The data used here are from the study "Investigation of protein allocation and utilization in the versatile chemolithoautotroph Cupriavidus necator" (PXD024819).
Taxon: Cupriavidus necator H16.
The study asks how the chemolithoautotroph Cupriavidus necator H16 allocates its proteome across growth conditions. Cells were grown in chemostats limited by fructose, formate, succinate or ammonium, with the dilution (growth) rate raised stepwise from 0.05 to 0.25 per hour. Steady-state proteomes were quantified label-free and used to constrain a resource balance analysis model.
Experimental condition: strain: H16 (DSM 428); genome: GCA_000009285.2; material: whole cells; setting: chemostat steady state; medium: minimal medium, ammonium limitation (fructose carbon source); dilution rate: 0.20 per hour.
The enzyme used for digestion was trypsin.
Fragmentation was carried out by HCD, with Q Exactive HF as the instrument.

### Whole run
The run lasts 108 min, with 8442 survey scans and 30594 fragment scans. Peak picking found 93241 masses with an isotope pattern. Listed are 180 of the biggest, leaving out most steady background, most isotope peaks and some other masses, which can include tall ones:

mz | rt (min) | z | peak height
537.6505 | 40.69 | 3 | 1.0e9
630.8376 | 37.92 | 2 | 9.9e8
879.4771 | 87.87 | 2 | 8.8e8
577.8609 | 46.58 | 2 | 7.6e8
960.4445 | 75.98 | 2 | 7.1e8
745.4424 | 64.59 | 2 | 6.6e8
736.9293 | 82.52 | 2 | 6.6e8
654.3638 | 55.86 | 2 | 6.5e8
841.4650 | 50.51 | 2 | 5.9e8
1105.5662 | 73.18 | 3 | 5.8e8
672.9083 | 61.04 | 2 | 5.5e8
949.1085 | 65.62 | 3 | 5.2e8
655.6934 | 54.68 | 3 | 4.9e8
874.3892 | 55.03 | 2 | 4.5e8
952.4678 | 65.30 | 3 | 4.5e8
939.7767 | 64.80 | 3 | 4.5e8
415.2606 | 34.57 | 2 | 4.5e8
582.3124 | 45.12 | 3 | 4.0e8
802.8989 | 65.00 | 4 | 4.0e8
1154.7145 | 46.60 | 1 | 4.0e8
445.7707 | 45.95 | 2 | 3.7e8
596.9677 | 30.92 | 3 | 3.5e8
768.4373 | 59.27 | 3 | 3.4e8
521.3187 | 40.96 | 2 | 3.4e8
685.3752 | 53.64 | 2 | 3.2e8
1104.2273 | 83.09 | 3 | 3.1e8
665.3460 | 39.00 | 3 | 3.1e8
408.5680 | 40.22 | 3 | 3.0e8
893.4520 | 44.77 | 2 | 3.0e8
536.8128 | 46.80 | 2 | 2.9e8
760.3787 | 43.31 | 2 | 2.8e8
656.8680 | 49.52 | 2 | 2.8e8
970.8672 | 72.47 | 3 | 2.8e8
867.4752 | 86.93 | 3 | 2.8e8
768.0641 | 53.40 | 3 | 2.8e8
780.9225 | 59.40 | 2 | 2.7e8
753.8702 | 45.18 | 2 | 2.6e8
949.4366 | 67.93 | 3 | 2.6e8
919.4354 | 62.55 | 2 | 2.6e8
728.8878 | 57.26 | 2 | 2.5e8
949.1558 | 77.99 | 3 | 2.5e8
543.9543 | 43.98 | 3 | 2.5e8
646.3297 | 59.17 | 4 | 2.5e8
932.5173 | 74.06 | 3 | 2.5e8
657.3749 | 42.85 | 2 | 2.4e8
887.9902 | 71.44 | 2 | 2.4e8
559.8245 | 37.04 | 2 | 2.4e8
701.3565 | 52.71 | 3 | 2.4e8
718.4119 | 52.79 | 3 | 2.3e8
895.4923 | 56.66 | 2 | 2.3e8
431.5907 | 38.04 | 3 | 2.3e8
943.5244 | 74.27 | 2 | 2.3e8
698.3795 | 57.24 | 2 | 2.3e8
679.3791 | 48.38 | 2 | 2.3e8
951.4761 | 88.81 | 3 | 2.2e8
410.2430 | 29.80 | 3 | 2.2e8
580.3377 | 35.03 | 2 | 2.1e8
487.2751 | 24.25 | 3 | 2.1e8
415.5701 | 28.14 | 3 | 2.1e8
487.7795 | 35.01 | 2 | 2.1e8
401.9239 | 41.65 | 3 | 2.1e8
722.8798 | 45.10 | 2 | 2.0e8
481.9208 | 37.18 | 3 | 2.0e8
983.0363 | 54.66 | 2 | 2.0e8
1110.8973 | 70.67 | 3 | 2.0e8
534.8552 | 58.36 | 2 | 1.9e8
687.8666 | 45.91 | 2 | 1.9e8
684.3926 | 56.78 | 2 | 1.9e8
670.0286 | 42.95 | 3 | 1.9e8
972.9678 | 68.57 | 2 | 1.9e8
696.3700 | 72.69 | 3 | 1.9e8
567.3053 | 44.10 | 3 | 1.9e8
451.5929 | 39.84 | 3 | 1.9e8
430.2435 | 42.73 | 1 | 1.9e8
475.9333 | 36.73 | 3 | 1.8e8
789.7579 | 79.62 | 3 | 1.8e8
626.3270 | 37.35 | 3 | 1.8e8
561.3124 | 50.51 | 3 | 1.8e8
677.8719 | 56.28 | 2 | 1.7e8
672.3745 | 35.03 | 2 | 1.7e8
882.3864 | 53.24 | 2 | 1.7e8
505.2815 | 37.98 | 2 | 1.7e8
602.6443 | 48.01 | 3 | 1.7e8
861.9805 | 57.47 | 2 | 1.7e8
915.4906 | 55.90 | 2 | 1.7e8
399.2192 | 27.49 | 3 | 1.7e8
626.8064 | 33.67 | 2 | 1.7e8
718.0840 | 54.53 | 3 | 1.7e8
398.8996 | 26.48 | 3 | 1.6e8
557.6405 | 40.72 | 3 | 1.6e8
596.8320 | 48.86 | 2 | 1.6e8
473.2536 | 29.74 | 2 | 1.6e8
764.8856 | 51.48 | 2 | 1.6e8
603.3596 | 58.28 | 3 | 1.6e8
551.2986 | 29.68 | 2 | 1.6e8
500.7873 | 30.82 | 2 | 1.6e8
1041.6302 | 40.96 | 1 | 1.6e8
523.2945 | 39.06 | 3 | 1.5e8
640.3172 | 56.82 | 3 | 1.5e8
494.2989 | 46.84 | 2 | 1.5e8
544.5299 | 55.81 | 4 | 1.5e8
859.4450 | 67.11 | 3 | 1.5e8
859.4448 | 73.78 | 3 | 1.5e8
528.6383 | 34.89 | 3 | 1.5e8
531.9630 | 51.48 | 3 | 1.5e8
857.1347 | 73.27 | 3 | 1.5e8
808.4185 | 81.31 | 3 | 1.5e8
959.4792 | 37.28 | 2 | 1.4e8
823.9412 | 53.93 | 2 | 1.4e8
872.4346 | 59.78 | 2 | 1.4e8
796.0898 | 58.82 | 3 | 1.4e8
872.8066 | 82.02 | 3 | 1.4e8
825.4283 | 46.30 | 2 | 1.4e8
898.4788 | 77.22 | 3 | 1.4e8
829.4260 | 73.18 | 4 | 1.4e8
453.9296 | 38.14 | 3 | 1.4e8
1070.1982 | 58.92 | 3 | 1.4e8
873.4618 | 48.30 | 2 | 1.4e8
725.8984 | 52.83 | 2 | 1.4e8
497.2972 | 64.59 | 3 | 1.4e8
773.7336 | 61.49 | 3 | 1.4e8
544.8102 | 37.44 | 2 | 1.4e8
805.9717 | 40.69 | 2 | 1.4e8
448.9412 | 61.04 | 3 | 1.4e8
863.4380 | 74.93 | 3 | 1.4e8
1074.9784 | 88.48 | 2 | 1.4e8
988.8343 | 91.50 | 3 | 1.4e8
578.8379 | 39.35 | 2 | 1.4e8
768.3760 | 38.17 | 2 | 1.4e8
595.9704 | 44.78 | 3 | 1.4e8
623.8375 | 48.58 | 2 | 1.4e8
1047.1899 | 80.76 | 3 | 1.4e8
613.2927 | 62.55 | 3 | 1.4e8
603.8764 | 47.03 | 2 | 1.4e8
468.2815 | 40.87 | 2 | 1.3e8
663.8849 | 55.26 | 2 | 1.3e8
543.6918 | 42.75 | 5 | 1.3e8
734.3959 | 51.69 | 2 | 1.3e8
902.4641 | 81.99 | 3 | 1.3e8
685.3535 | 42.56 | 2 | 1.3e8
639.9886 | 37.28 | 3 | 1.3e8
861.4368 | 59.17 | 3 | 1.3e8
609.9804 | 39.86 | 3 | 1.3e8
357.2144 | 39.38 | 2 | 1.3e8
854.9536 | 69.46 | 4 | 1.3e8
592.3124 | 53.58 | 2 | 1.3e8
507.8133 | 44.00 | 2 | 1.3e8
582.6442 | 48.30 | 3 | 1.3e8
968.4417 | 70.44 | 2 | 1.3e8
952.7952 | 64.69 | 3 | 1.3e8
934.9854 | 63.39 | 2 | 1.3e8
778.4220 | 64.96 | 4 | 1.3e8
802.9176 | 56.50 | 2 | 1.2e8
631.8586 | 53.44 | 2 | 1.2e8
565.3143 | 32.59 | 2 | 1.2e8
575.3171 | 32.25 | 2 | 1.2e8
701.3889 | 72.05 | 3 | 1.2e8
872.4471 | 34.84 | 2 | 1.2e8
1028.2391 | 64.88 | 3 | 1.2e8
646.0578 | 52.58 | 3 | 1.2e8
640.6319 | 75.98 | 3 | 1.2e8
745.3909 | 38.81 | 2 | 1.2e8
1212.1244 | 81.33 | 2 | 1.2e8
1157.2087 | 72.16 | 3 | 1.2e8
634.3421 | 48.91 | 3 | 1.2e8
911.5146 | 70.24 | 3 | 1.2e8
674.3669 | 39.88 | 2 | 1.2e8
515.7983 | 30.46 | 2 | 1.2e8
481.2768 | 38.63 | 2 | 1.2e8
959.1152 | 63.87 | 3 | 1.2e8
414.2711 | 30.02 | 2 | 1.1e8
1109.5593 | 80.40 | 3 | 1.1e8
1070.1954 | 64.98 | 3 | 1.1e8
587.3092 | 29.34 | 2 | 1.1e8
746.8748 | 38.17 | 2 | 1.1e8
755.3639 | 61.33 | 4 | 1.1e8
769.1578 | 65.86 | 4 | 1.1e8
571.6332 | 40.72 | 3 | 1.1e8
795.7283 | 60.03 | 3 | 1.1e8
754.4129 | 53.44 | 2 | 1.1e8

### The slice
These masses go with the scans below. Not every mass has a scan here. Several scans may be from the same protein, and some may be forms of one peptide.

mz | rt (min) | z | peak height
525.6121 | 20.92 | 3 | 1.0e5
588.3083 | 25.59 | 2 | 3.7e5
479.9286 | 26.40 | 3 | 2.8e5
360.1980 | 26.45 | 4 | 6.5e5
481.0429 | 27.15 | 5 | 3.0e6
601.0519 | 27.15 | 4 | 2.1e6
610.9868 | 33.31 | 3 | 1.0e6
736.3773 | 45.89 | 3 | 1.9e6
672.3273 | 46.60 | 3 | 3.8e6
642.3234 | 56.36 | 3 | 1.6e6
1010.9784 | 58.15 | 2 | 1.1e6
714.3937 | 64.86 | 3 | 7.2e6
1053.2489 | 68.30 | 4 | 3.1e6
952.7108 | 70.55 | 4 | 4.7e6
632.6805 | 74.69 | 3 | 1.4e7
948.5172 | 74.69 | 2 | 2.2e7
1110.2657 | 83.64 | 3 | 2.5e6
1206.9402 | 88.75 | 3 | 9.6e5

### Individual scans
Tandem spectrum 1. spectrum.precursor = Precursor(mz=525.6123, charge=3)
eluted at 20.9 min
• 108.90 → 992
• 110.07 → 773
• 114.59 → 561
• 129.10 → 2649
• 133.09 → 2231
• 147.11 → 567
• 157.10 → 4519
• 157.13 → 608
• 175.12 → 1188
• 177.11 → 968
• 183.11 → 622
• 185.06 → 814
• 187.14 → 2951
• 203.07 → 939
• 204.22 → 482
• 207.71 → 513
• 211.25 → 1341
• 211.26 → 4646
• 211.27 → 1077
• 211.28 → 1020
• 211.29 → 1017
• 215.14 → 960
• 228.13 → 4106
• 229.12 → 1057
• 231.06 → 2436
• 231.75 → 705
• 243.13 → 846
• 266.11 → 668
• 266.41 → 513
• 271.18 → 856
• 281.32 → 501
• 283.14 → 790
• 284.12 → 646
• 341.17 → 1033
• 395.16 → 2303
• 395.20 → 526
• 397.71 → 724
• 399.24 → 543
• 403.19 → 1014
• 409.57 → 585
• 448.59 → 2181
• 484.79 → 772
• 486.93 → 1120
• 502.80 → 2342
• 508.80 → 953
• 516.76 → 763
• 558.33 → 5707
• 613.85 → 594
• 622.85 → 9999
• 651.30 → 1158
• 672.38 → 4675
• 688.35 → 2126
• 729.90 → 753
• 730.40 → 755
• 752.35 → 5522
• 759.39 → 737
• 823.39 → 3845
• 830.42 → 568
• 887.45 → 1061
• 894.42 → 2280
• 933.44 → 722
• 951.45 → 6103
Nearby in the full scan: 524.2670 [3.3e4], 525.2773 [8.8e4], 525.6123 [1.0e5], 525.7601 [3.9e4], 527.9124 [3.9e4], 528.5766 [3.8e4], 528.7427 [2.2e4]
Best candidate: DDVEVKREEVTVR picked at isotope +1 (confidence 99%)
Source protein: Argininosuccinate synthase (argG, Q0JY61)
Fragment matches: 622.85 (y10++); 558.33 (y9++); 672.38 (y11++); 231.06 (b2); 448.59 (y11+++); 175.12 (y1); 486.93 (y12+++); 508.80 (y8++); 203.07 (a2); 730.40 (y12++ isotope); 729.90 (y12++); 613.85 (y10-H2O++)

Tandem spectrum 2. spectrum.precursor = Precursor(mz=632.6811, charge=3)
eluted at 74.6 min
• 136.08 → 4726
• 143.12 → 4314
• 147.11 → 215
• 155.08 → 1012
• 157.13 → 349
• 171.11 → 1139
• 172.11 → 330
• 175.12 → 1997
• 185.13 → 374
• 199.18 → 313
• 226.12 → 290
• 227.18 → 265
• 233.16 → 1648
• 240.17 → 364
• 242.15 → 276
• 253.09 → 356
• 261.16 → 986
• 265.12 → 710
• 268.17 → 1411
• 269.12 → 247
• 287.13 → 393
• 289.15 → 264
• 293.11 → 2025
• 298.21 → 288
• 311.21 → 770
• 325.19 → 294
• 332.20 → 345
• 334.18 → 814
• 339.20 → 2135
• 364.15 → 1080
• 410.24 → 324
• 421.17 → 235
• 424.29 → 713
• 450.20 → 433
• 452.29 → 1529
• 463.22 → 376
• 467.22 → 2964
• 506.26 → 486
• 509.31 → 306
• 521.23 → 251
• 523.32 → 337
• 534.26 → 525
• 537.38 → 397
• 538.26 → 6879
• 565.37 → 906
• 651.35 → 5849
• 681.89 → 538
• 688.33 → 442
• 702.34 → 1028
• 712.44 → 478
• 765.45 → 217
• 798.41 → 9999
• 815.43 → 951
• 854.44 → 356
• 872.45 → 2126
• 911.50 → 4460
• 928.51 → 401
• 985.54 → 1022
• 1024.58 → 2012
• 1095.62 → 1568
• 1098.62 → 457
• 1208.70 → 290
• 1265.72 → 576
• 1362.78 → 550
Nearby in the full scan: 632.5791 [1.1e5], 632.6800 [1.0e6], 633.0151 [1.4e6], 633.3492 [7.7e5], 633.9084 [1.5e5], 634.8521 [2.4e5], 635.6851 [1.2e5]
Best candidate: GIYEAPGLALLFIAYER (confidence 99%)
Source protein: Argininosuccinate synthase (argG, Q0JY61)
Fragment matches: 798.41 (y6); 538.26 (y4); 651.35 (y5); 136.08 (immonium Y); 911.50 (y7); 143.12 (a2); 467.22 (y3); 339.20 (internal APGL); 872.45 (b9); 293.11 (internal YE); 1024.58 (y8); 175.12 (y1); 233.16 (internal LF-CO); 1095.62 (y9); 452.29 (internal PGLAL); 268.17 (internal PGL); 171.11 (b2); 364.15 (internal YEA); 985.54 (b10); 155.08 (internal PG); 261.16 (internal LF); 565.37 (internal PGLALL); 334.18 (b3); 265.12 (internal YE-CO); 1265.72 (y11); 1362.78 (y12); 681.89 (y12++); 534.26 (b5); 506.26 (a5); 1098.62 (b11); 688.33 (b7); 450.20 (y3-NH3); 287.13 (y2-NH3); 463.22 (b4); 185.13 (internal LA); 854.44 (b9-H2O); 157.13 (internal LA-CO); 332.20 (internal FIA); 199.18 (internal LL-CO); 226.12 (internal APG); 1208.70 (y10); 298.21 (internal LAL); 242.15 (internal GLA); 227.18 (internal LL); 521.23 (y4-NH3)

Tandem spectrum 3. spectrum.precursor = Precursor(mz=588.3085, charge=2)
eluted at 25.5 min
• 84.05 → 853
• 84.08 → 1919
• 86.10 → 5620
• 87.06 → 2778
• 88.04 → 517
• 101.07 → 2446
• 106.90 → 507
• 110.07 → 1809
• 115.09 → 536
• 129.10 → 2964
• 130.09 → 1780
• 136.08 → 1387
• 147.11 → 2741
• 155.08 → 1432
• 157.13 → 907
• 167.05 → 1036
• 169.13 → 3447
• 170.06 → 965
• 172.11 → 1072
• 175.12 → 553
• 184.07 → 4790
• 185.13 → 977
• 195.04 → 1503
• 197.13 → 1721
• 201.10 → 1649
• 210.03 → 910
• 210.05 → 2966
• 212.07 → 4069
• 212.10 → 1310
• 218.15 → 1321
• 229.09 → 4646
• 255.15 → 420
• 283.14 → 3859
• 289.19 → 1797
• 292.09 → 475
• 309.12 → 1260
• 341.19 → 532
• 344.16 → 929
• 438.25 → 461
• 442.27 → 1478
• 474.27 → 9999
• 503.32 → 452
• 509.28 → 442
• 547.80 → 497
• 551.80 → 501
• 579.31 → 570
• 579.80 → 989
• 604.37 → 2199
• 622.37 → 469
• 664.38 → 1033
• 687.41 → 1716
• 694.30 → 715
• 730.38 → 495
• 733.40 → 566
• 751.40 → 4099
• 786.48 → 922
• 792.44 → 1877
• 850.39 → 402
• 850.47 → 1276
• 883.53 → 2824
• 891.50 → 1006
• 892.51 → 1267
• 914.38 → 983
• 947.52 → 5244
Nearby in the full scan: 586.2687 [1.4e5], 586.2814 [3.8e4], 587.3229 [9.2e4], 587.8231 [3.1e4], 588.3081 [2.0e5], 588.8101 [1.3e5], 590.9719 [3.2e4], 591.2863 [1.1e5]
Best candidate: NNPVM(+15.99)TTIAAK (confidence 99%)
Source protein: C-type cytochrome (H16_A3451, Q0K652)
Fragment matches: 474.27 (y9++); 86.10 (immonium L/I); 947.52 (y9); 229.09 (b2); 751.40 (y7); 212.07 (b2-NH3); 169.13 (internal PV-CO); 129.10 (y1-H2O); 883.53 (y9-CH4SO); 87.06 (a1); 147.11 (y1); 604.37 (y6); 84.08 (immonium K-NH3); 289.19 (y3); 130.09 (y1-NH3); 197.13 (internal PV); 687.41 (y7-CH4SO); 201.10 (a2); 442.27 (y9-CH4SO++); 218.15 (y2); 212.10 (internal NP); 850.47 (y8); 309.12 (b3-NH3); 579.80 (prec-NH3++); 185.13 (internal IA); 344.16 (internal PVM(+15.99)); 786.48 (y8-CH4SO); 157.13 (internal IA-CO); 733.40 (y7-H2O); 503.32 (y5)
Probably co-isolated: RFM(+15.99)NEYGVQLAPHGK, charge 3, m/z 588.30; its peaks: 341.19 (y3); 438.25 (y4); 509.28 (y5); 622.37 (y6); 914.38 (b7)

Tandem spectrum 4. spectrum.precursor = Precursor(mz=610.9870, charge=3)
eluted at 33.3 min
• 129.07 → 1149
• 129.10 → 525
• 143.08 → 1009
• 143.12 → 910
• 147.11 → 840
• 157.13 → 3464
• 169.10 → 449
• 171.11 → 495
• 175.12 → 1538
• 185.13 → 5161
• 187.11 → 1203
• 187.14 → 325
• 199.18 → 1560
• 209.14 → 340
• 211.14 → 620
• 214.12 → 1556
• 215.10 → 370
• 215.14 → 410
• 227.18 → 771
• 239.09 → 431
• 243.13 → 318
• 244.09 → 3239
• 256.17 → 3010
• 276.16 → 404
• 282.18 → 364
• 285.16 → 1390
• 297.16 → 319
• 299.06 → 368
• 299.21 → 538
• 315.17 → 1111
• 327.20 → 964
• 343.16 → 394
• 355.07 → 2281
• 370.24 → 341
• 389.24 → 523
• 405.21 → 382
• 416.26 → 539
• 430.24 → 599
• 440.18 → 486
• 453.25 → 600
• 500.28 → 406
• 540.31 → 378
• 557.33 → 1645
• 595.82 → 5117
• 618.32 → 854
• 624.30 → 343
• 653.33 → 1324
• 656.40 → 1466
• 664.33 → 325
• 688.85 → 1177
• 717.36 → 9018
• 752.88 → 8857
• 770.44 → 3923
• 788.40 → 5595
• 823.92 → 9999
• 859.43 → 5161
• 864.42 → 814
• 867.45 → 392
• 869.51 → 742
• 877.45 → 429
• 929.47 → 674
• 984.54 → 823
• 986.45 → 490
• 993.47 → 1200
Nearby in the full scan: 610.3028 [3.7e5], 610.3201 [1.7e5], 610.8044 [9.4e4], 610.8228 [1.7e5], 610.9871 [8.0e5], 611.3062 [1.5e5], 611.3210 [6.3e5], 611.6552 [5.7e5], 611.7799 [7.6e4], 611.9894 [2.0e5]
Best candidate: IAAAAGADGVEFRGELQR (confidence 99%)
Source protein: Glutamine ABC transporter ATP-binding protein (H16_B1811, Q0K081)
Fragment matches: 823.92 (y16++); 717.36 (y13++); 752.88 (y14++); 788.40 (y15++); 185.13 (b2); 859.43 (y17++); 595.82 (y10++); 157.13 (a2); 244.09 (internal GAD); 256.17 (b3); 214.12 (internal AAA); 175.12 (y1); 285.16 (internal AAAA); 653.33 (y11++); 688.85 (y12++); 129.07 (internal AG); 143.08 (internal AA); 327.20 (b4); 453.25 (y7++); 416.26 (y3); 299.21 (a4); 215.14 (internal EL-CO); 343.16 (internal ADGV); 243.13 (internal EL)

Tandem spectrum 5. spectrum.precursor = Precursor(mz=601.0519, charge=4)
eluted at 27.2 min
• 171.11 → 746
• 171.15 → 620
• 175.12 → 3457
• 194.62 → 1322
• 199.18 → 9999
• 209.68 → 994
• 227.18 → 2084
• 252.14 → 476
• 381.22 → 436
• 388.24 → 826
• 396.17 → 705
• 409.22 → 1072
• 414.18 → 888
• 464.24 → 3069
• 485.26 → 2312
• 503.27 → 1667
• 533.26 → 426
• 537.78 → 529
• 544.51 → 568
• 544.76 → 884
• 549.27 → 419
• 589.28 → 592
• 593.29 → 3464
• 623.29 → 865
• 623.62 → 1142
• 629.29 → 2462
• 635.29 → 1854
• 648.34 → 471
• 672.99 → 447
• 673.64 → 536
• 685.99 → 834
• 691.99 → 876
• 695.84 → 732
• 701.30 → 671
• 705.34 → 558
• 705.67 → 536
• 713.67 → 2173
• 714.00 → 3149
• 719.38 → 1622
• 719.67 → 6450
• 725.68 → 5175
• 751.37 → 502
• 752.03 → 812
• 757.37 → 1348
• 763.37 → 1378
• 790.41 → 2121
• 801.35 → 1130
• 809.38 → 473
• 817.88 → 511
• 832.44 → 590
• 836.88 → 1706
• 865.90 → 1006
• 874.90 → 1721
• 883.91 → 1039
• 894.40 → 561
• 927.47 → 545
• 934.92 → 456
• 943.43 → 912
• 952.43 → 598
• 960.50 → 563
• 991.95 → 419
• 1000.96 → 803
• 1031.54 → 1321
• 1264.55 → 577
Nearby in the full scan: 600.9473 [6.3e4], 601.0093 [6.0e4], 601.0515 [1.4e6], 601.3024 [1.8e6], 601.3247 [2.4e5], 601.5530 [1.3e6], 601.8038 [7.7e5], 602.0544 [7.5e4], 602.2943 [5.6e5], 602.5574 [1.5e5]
Best candidate: LITGIHNEDTIEQYRDN(+0.98)GRR (confidence 99%)
Source protein: Argininosuccinate synthase (argG, Q0JY61)
Fragment matches: 199.18 (a2); 725.68 (y18+++); 175.12 (y1); 485.26 (y4-H2O); 227.18 (b2); 635.29 (y15+++); 874.90 (y14-H2O++); 503.27 (y4); 763.37 (y19+++); 757.37 (y6-NH3); 194.62 (y3++); 409.22 (internal TGIH); 883.91 (y14++); 943.43 (y15-H2O++); 544.76 (y18++++ isotope); 691.99 (y17+++); 388.24 (y3); 171.11 (internal GI); 695.84 (y11-H2O++); 952.43 (y15++); 544.51 (y18++++); 817.88 (y13-H2O++); 252.14 (y4++); 672.99 (y16+++); 533.26 (y8++)

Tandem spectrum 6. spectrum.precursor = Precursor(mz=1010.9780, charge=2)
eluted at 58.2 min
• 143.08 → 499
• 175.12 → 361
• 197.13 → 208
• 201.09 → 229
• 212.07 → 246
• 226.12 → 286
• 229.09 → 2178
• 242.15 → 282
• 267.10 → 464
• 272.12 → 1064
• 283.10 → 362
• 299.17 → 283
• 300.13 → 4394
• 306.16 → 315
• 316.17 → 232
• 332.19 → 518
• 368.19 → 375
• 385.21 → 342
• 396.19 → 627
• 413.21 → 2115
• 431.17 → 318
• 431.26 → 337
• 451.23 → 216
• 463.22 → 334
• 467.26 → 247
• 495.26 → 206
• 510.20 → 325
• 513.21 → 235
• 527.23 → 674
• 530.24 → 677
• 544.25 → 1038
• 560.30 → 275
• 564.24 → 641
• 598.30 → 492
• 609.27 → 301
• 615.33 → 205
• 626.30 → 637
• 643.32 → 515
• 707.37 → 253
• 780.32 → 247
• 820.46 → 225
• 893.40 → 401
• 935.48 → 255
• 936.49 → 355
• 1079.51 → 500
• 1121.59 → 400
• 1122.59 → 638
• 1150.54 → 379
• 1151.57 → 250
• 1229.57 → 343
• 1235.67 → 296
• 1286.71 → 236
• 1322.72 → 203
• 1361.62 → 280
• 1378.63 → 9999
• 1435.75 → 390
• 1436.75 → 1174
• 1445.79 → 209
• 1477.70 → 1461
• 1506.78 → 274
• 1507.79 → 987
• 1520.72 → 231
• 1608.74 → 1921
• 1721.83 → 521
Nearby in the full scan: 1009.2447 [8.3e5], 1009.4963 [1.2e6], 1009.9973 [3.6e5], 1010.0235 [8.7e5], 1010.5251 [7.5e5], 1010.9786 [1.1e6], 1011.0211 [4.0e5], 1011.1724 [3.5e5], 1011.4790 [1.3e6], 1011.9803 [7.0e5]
Best candidate: NNAIMVPMASVLTDEEMR (confidence 99%)
Source protein: C-type cytochrome (H16_A3451, Q0K652)
Fragment matches: 1378.63 (y12); 300.13 (b3); 229.09 (b2); 413.21 (b4); 1608.74 (y14); 1477.70 (y13); 544.25 (b5); 527.23 (b5-NH3); 564.24 (y4); 626.30 (b6-NH3); 396.19 (b4-NH3); 1721.83 (y15); 643.32 (b6); 1079.51 (y9); 893.40 (y7); 1150.54 (y10); 283.10 (b3-NH3); 175.12 (y1); 306.16 (y2); 299.17 (internal NAI); 1361.62 (y12-NH3); 780.32 (y6); 212.07 (b2-NH3); 316.17 (internal AIM); 197.13 (internal VP); 615.33 (a6)
Probably co-isolated: AAELQAGGSLSVDLFEVGQK, charge 2, m/z 1010.02; its peaks: 143.08 (b2); 272.12 (b3); 332.19 (y3); 385.21 (b4); 431.26 (y4); 560.30 (y5); 707.37 (y6); 820.46 (y7); 935.48 (y8); 1121.59 (y10); 1435.75 (y14); 1506.78 (y15)

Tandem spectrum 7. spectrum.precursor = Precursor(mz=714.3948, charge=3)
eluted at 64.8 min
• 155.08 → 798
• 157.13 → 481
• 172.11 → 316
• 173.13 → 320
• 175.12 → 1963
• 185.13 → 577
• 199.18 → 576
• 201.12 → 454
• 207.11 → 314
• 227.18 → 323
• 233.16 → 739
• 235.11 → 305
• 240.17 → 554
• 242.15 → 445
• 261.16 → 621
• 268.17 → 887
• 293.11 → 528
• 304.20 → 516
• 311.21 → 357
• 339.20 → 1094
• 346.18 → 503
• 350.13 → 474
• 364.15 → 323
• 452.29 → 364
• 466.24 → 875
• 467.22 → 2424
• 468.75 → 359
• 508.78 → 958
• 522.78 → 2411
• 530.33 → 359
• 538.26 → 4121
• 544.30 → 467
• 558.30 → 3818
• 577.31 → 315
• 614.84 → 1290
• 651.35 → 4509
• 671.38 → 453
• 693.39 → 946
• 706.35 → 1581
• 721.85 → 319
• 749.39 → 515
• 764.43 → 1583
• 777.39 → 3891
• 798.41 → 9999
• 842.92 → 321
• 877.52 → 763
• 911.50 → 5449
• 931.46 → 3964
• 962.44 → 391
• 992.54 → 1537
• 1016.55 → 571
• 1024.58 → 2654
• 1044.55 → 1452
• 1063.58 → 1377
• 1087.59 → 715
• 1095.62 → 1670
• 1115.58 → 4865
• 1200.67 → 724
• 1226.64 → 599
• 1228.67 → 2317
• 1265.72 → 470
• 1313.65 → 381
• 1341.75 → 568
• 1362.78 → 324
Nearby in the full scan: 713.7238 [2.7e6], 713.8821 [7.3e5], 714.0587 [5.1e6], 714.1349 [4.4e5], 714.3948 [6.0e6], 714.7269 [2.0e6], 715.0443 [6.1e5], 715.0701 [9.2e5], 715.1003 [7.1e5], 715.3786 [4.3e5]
Best candidate: SRGIYEAPGLALLFIAYER picked at isotope +2 (confidence 99%)
Source protein: Argininosuccinate synthase (argG, Q0JY61)
Fragment matches: 798.41 (y6); 911.50 (y7); 1115.58 (b11); 651.35 (y5); 538.26 (y4); 931.46 (b9); 777.39 (b7); 558.30 (b11++); 1024.58 (y8); 467.22 (y3); 522.78 (b10++); 1228.67 (b12); 175.12 (y1); 1095.62 (y9); 706.35 (b6); 1044.55 (b10); 614.84 (b12++); 339.20 (internal APGL); 268.17 (internal PGL); 466.24 (b9++); 155.08 (internal PG); 233.16 (internal LF-CO); 1200.67 (a12); 1087.59 (a11); 261.16 (internal LF); 185.13 (internal LA); 199.18 (internal LL-CO); 1016.55 (a10); 1341.75 (b13); 293.11 (internal YE); 749.39 (a7); 157.13 (internal LA-CO); 1265.72 (y11); 671.38 (b13++); 242.15 (internal GLA); 452.29 (internal PGLAL); 1362.78 (y12); 364.15 (internal YEA); 227.18 (internal LL); 577.31 (b5); 207.11 (internal AY-CO); 235.11 (internal AY)

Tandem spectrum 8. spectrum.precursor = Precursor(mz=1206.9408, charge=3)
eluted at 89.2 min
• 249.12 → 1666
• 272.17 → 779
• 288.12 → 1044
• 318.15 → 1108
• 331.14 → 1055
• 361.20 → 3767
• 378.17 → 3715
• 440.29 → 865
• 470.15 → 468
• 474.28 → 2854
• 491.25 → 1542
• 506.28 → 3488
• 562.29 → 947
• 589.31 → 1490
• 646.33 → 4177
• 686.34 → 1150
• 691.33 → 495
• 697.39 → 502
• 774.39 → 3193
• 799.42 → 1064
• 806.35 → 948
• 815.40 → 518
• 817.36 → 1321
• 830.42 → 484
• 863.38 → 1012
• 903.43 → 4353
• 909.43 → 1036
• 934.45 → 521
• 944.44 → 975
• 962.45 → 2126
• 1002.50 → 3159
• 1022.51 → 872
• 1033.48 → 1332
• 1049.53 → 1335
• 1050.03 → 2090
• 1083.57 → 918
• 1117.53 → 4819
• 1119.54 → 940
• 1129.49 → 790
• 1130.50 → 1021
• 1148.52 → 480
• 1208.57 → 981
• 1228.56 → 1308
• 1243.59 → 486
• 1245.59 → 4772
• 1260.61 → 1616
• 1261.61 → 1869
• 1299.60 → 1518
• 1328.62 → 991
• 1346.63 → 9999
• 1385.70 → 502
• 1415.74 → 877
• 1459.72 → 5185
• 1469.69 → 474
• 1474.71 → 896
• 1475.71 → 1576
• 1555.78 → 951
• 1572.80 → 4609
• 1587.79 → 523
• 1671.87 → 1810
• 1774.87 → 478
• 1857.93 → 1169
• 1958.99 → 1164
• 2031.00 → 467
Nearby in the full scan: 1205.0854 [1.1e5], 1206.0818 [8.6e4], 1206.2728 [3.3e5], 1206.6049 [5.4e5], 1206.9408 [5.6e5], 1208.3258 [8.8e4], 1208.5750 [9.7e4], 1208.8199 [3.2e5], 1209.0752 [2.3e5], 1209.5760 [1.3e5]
Best candidate: none found
Part of the spectrum fits: TFEIAEDGVANIVDLATGEVLLTQDVEQGDIWR, charge 3, m/z 1206.27; its peaks: 249.12 (b2); 361.20 (y2); 378.17 (b3); 474.28 (y3); 491.25 (b4); 562.29 (b5); 589.31 (y4); 646.33 (y5); 691.33 (b6); 774.39 (y6); 806.35 (b7); 863.38 (b8); 903.43 (y7); 962.45 (b9); 1002.50 (y8); 1033.48 (b10); 1117.53 (y9); 1245.59 (y10); 1260.61 (b12); 1346.63 (y11); 1459.72 (y12); 1474.71 (b14); 1572.80 (y13); 1587.79 (b15); 1671.87 (y14); 1857.93 (y16); 1958.99 (y17)

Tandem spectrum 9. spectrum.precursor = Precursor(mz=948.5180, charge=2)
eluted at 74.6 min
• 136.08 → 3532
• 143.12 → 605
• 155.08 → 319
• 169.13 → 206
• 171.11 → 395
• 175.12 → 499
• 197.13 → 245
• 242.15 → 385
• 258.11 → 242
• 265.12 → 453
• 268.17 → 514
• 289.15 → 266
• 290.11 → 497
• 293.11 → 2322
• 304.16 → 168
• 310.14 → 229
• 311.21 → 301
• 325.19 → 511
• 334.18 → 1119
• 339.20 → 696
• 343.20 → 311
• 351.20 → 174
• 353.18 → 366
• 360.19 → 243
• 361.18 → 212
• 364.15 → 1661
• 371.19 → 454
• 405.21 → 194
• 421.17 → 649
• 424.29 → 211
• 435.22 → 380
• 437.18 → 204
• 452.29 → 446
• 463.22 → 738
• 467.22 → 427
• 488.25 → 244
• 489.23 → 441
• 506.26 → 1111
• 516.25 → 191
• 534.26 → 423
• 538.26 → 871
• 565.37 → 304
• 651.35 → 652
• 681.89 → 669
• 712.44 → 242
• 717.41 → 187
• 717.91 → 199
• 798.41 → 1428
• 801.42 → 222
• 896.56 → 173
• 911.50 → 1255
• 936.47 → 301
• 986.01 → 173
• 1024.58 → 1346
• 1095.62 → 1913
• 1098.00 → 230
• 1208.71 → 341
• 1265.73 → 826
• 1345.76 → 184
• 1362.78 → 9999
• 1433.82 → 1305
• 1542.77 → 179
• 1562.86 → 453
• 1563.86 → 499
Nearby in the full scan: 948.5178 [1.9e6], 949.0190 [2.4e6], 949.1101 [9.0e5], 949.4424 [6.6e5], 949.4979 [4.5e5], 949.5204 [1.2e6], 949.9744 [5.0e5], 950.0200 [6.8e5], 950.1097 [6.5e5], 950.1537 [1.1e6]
Same neutral mass as scan 2, in a different charge state and at about the same time. The peaks in common include scan 2's y6, y7, y8, y9, y10, y11, y12 and y12++.
Best candidate: GIYEAPGLALLFIAYER (confidence 99%)
Source protein: Argininosuccinate synthase (argG, Q0JY61)
Fragment matches: 1362.78 (y12); 136.08 (immonium Y); 293.11 (internal YE); 1095.62 (y9); 364.15 (internal YEA); 798.41 (y6); 1024.58 (y8); 1433.82 (y13); 911.50 (y7); 334.18 (b3); 506.26 (a5); 538.26 (y4); 1265.73 (y11); 463.22 (b4); 339.20 (internal APGL); 681.89 (y12++); 651.35 (y5); 143.12 (a2); 268.17 (internal PGL); 175.12 (y1); 1563.86 (y14 isotope); 1562.86 (y14); 265.12 (internal YE-CO); 452.29 (internal PGLAL); 467.22 (y3); 534.26 (b5); 171.11 (b2); 242.15 (internal GLA); 435.22 (a4); 1208.71 (y10); 155.08 (internal PG); 565.37 (internal PGLALL); 801.42 (b8); 717.91 (y13++ isotope); 516.25 (b5-H2O); 717.41 (y13++); 1345.76 (y12-NH3); 304.16 (y2)

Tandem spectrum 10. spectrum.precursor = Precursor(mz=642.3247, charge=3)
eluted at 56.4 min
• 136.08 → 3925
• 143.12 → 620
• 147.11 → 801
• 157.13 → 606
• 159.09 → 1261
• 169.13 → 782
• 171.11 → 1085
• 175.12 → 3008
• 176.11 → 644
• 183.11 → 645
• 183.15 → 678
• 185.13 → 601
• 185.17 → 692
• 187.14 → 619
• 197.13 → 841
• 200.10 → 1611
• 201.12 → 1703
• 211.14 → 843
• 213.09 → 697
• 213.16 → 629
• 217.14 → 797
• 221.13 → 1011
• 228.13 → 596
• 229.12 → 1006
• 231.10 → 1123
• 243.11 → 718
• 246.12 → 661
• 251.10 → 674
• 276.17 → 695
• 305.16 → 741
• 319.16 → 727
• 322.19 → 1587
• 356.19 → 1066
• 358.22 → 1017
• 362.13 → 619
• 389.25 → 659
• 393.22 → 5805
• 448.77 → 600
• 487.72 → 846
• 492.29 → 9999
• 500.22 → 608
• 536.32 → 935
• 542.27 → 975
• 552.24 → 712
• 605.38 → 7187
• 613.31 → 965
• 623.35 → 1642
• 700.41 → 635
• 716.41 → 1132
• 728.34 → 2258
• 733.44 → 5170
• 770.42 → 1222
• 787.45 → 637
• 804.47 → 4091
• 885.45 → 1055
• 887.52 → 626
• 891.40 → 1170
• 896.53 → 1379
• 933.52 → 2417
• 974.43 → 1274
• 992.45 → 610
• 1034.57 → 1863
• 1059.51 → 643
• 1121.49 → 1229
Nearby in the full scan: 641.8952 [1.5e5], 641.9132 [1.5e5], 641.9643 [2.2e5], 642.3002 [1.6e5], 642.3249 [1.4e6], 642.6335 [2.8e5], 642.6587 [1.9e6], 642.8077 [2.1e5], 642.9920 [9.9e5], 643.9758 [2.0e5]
Best candidate: IGGQWADYTEAQLVAFR (confidence 99%)
Source protein: C-type cytochrome (H16_A3451, Q0K652)
Fragment matches: 492.29 (y4); 605.38 (y5); 393.22 (y3); 733.44 (y6); 804.47 (y7); 136.08 (immonium Y); 175.12 (y1); 933.52 (y8); 728.34 (b7); 200.10 (internal AQ); 322.19 (y2); 974.43 (b9-H2O); 159.09 (immonium W); 1121.49 (b10); 891.40 (b8); 716.41 (y6-NH3); 231.10 (internal TE); 171.11 (b2); 356.19 (b4); 542.27 (b5); 613.31 (b6); 305.16 (y2-NH3); 243.11 (internal GGQ); 213.09 (internal TE-H2O); 185.17 (internal LV-CO); 787.45 (y7-NH3); 213.16 (internal LV); 143.12 (a2); 992.45 (b9); 228.13 (b3)

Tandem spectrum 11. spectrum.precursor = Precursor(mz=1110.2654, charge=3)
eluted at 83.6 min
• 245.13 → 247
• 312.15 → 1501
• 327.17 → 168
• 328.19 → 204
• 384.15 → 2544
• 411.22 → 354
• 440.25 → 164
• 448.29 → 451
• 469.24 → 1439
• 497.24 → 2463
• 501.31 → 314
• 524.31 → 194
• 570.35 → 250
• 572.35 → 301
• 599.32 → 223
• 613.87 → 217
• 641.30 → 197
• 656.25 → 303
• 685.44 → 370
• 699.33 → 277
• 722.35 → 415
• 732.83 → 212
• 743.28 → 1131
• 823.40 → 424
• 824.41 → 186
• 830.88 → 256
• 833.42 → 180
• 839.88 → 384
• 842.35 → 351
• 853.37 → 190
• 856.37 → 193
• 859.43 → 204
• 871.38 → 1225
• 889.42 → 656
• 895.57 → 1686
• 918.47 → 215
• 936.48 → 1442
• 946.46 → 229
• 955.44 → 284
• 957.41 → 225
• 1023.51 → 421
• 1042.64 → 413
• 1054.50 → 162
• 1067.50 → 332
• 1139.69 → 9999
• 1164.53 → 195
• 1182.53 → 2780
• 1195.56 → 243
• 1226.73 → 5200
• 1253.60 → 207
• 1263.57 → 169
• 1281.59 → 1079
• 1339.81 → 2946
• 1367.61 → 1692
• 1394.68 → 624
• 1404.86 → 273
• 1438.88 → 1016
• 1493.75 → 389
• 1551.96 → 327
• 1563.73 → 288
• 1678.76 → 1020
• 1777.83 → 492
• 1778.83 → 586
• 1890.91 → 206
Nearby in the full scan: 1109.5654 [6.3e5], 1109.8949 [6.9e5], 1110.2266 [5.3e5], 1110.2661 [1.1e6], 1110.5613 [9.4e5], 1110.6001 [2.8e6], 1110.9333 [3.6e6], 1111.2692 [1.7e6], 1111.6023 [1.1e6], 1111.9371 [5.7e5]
Best candidate: unknown

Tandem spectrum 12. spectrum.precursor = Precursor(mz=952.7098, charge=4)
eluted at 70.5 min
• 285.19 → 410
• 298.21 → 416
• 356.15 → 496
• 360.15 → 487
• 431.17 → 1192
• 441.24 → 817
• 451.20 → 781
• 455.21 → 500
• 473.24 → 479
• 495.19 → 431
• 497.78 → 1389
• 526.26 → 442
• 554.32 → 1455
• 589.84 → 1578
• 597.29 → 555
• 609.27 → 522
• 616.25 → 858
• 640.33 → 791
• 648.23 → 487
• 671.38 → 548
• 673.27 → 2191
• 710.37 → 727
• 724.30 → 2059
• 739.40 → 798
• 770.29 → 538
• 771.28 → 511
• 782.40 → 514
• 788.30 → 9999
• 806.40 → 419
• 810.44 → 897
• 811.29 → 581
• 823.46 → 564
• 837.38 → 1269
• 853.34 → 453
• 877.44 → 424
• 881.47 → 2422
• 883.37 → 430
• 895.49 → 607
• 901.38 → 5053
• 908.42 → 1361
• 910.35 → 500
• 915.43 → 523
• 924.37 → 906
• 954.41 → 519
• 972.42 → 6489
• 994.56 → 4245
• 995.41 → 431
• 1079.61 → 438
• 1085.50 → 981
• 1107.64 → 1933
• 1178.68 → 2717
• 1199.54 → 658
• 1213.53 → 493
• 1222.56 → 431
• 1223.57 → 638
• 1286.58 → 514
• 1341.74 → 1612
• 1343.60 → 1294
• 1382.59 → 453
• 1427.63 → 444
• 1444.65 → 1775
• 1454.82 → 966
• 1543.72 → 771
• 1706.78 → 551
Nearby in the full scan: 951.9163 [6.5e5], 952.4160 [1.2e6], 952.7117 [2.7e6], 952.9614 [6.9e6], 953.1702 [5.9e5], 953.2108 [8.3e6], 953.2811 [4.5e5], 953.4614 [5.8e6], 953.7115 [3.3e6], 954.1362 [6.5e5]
Best candidate: unknown

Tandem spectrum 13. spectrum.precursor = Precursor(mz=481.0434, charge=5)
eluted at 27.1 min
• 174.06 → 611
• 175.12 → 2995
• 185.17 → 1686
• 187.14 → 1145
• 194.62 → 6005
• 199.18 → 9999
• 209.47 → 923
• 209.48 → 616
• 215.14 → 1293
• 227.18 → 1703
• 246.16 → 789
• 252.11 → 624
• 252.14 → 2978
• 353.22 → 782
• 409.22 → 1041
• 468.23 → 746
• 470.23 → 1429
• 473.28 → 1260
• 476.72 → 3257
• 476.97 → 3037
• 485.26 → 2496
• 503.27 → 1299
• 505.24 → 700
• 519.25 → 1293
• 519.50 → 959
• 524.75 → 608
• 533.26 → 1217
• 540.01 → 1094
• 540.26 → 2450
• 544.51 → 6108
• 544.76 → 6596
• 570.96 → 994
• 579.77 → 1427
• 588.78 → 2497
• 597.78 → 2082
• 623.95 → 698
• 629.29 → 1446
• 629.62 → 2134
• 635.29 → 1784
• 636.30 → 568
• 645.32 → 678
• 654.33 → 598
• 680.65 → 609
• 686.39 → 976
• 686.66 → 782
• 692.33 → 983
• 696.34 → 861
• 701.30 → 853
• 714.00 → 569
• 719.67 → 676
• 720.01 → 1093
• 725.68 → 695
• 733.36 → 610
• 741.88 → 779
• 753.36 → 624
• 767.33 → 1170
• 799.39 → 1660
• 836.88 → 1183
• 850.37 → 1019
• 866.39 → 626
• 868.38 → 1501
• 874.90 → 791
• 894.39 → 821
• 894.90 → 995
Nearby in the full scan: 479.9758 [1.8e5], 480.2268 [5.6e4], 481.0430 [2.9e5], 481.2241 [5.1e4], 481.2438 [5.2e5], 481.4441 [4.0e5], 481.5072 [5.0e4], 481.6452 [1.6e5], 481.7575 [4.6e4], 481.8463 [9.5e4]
Same neutral mass as scan 5, in a different charge state and at about the same time. Shared peaks include that scan's b2, y1, y3++, y4, y4++, y8++, y15+++ and y18+++.
Best candidate: LITGIHNEDTIEQYRDN(+0.98)GRR (confidence 90%)
Source protein: Argininosuccinate synthase (argG, Q0JY61)
Fragment matches: 199.18 (a2); 194.62 (y3++); 175.12 (y1); 252.14 (y4++); 588.78 (y9-H2O++); 485.26 (y4-H2O); 597.78 (y9++); 635.29 (y15+++); 227.18 (b2); 470.23 (y11+++); 503.27 (y4); 533.26 (y8++); 409.22 (internal TGIH); 696.34 (y11-NH3++); 874.90 (y14-H2O++); 725.68 (y18+++); 645.32 (y10-H2O++); 753.36 (y12-H2O++); 524.75 (y8-NH3++); 654.33 (y10++)

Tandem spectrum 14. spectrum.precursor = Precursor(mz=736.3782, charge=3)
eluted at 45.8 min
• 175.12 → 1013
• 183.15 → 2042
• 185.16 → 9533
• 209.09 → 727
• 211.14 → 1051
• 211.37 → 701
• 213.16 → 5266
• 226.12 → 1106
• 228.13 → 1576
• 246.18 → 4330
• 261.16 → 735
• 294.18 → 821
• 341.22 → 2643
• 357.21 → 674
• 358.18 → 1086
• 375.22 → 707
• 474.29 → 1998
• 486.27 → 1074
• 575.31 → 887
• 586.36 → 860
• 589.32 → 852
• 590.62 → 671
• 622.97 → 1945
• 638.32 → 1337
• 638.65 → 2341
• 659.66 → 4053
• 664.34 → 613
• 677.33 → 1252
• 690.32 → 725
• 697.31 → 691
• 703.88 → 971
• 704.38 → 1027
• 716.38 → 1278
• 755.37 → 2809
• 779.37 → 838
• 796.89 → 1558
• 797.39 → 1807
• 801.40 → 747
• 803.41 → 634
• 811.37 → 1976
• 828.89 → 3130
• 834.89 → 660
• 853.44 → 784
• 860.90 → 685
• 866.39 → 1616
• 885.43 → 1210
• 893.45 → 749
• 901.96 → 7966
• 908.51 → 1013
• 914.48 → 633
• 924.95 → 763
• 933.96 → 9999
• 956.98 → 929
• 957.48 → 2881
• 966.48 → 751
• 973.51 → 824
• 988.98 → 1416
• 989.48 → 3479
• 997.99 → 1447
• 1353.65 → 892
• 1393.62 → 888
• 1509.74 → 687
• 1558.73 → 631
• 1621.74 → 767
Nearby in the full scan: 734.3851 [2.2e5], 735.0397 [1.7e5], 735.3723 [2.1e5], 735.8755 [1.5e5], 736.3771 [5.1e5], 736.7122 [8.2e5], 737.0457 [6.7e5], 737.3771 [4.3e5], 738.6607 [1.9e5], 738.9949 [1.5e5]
Best candidate: IVQPIM(+15.99)GVQFW(+31.99)RDDVEVK (confidence 85%) or something else (confidence 15%)
Source protein: Argininosuccinate synthase (argG, Q0JY61)
Fragment matches: 933.96 (y15++); 185.16 (a2); 901.96 (y15-CH4SO++); 213.16 (b2); 246.18 (y2); 989.48 (y16-NH3++); 828.89 (y13++); 755.37 (y12++); 341.22 (b3); 183.15 (internal PI-CO); 474.29 (y4); 622.97 (y15+++); 797.39 (y13-CH4SO++ isotope); 228.13 (internal VQ); 796.89 (y13-CH4SO++); 997.99 (y16++); 988.98 (y16-H2O++); 677.33 (y10++); 885.43 (y14++); 226.12 (internal QP); 358.18 (internal PIM(+15.99)); 211.14 (internal PI); 1353.65 (y10); 589.32 (y5); 853.44 (y14-CH4SO++); 924.95 (y15-H2O++); 801.40 (b13-NH3++); 375.22 (y3); 1509.74 (y12); 357.21 (y3-H2O)

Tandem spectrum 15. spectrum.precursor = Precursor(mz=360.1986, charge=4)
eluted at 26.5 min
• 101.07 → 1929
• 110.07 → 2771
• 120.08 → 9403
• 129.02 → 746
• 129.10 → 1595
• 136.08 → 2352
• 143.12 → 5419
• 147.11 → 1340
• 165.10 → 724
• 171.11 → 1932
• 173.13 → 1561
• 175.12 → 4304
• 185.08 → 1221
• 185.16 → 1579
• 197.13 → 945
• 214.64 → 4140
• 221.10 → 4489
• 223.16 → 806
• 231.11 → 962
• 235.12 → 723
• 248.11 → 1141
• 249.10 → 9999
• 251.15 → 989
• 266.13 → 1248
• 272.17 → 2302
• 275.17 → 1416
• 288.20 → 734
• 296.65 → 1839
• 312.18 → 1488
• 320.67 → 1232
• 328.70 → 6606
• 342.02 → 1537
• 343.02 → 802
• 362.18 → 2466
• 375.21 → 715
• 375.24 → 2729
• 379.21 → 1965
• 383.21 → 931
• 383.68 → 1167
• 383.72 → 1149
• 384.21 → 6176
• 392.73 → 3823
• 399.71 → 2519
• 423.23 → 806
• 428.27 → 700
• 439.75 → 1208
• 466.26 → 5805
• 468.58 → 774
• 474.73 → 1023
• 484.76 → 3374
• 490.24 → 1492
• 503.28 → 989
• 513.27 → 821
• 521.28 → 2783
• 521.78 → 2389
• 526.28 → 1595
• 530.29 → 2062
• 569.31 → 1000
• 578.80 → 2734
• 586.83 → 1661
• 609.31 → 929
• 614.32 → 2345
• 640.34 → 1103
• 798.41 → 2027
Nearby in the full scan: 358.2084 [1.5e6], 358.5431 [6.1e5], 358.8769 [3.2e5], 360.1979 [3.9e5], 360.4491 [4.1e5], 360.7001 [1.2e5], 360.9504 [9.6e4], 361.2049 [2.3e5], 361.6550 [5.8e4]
Best candidate: QHLQFQLDRPR (confidence 99%)
Source protein: N-acetyltransferase (H16_A1117, Q0KCL3)
Fragment matches: 249.10 (b2-NH3); 120.08 (immonium F); 328.70 (y5++); 384.21 (y6-NH3++); 466.26 (y7++); 175.12 (y1); 214.64 (y3++); 392.73 (y6++); 521.28 (y8-H2O++); 110.07 (immonium H); 362.18 (b3-NH3); 521.78 (y8-NH3++); 272.17 (y2); 530.29 (y8++); 379.21 (b3); 101.07 (a1); 586.83 (y9++); 526.28 (y4-NH3); 490.24 (b4-NH3); 266.13 (b2); 383.72 (y6-H2O++); 248.11 (b2-H2O); 251.15 (internal HL); 223.16 (internal HL-CO); 428.27 (y3)

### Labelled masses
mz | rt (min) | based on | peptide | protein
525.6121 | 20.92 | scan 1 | DDVEVKREEVTVR picked at isotope +1 | argG
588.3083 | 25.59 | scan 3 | NNPVM(+15.99)TTIAAK | C-type cytochrome (Q0K652)
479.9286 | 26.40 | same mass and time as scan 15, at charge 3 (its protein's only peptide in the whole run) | QHLQFQLDRPR | N-acetyltransferase (Q0KCL3) (rests on one peptide)
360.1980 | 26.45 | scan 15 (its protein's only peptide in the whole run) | QHLQFQLDRPR | N-acetyltransferase (Q0KCL3) (rests on one peptide)
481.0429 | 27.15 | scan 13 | LITGIHNEDTIEQYRDN(+0.98)GRR | argG
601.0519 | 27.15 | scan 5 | LITGIHNEDTIEQYRDN(+0.98)GRR | argG
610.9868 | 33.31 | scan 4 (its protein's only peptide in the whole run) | IAAAAGADGVEFRGELQR | Glutamine ABC transporter ATP-binding protein (Q0K081) (rests on one peptide)
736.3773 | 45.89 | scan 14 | IVQPIM(+15.99)GVQFW(+31.99)RDDVEVK | argG
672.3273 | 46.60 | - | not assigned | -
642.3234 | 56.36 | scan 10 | IGGQWADYTEAQLVAFR | C-type cytochrome (Q0K652)
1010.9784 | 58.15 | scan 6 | NNAIMVPMASVLTDEEMR | C-type cytochrome (Q0K652)
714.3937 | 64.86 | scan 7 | SRGIYEAPGLALLFIAYER picked at isotope +2 | argG
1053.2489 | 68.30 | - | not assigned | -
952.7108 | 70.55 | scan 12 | not assigned | -
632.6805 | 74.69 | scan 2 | GIYEAPGLALLFIAYER | argG
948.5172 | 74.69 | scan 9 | GIYEAPGLALLFIAYER | argG
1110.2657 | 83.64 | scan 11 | not assigned | -
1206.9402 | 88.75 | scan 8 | not assigned | -

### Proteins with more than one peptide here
- Scans 1, 2, 5, 7, 9, 13 and 14: 5 peptides of Argininosuccinate synthase (argG, Q0JY61). These scans cover residues 216-240 and 288-326 of its 441 residues.
- Scans 3, 6 and 10: 3 peptides of C-type cytochrome (H16_A3451, Q0K652). These scans cover residues 94-111, 170-186 and 192-202 of its 219 residues.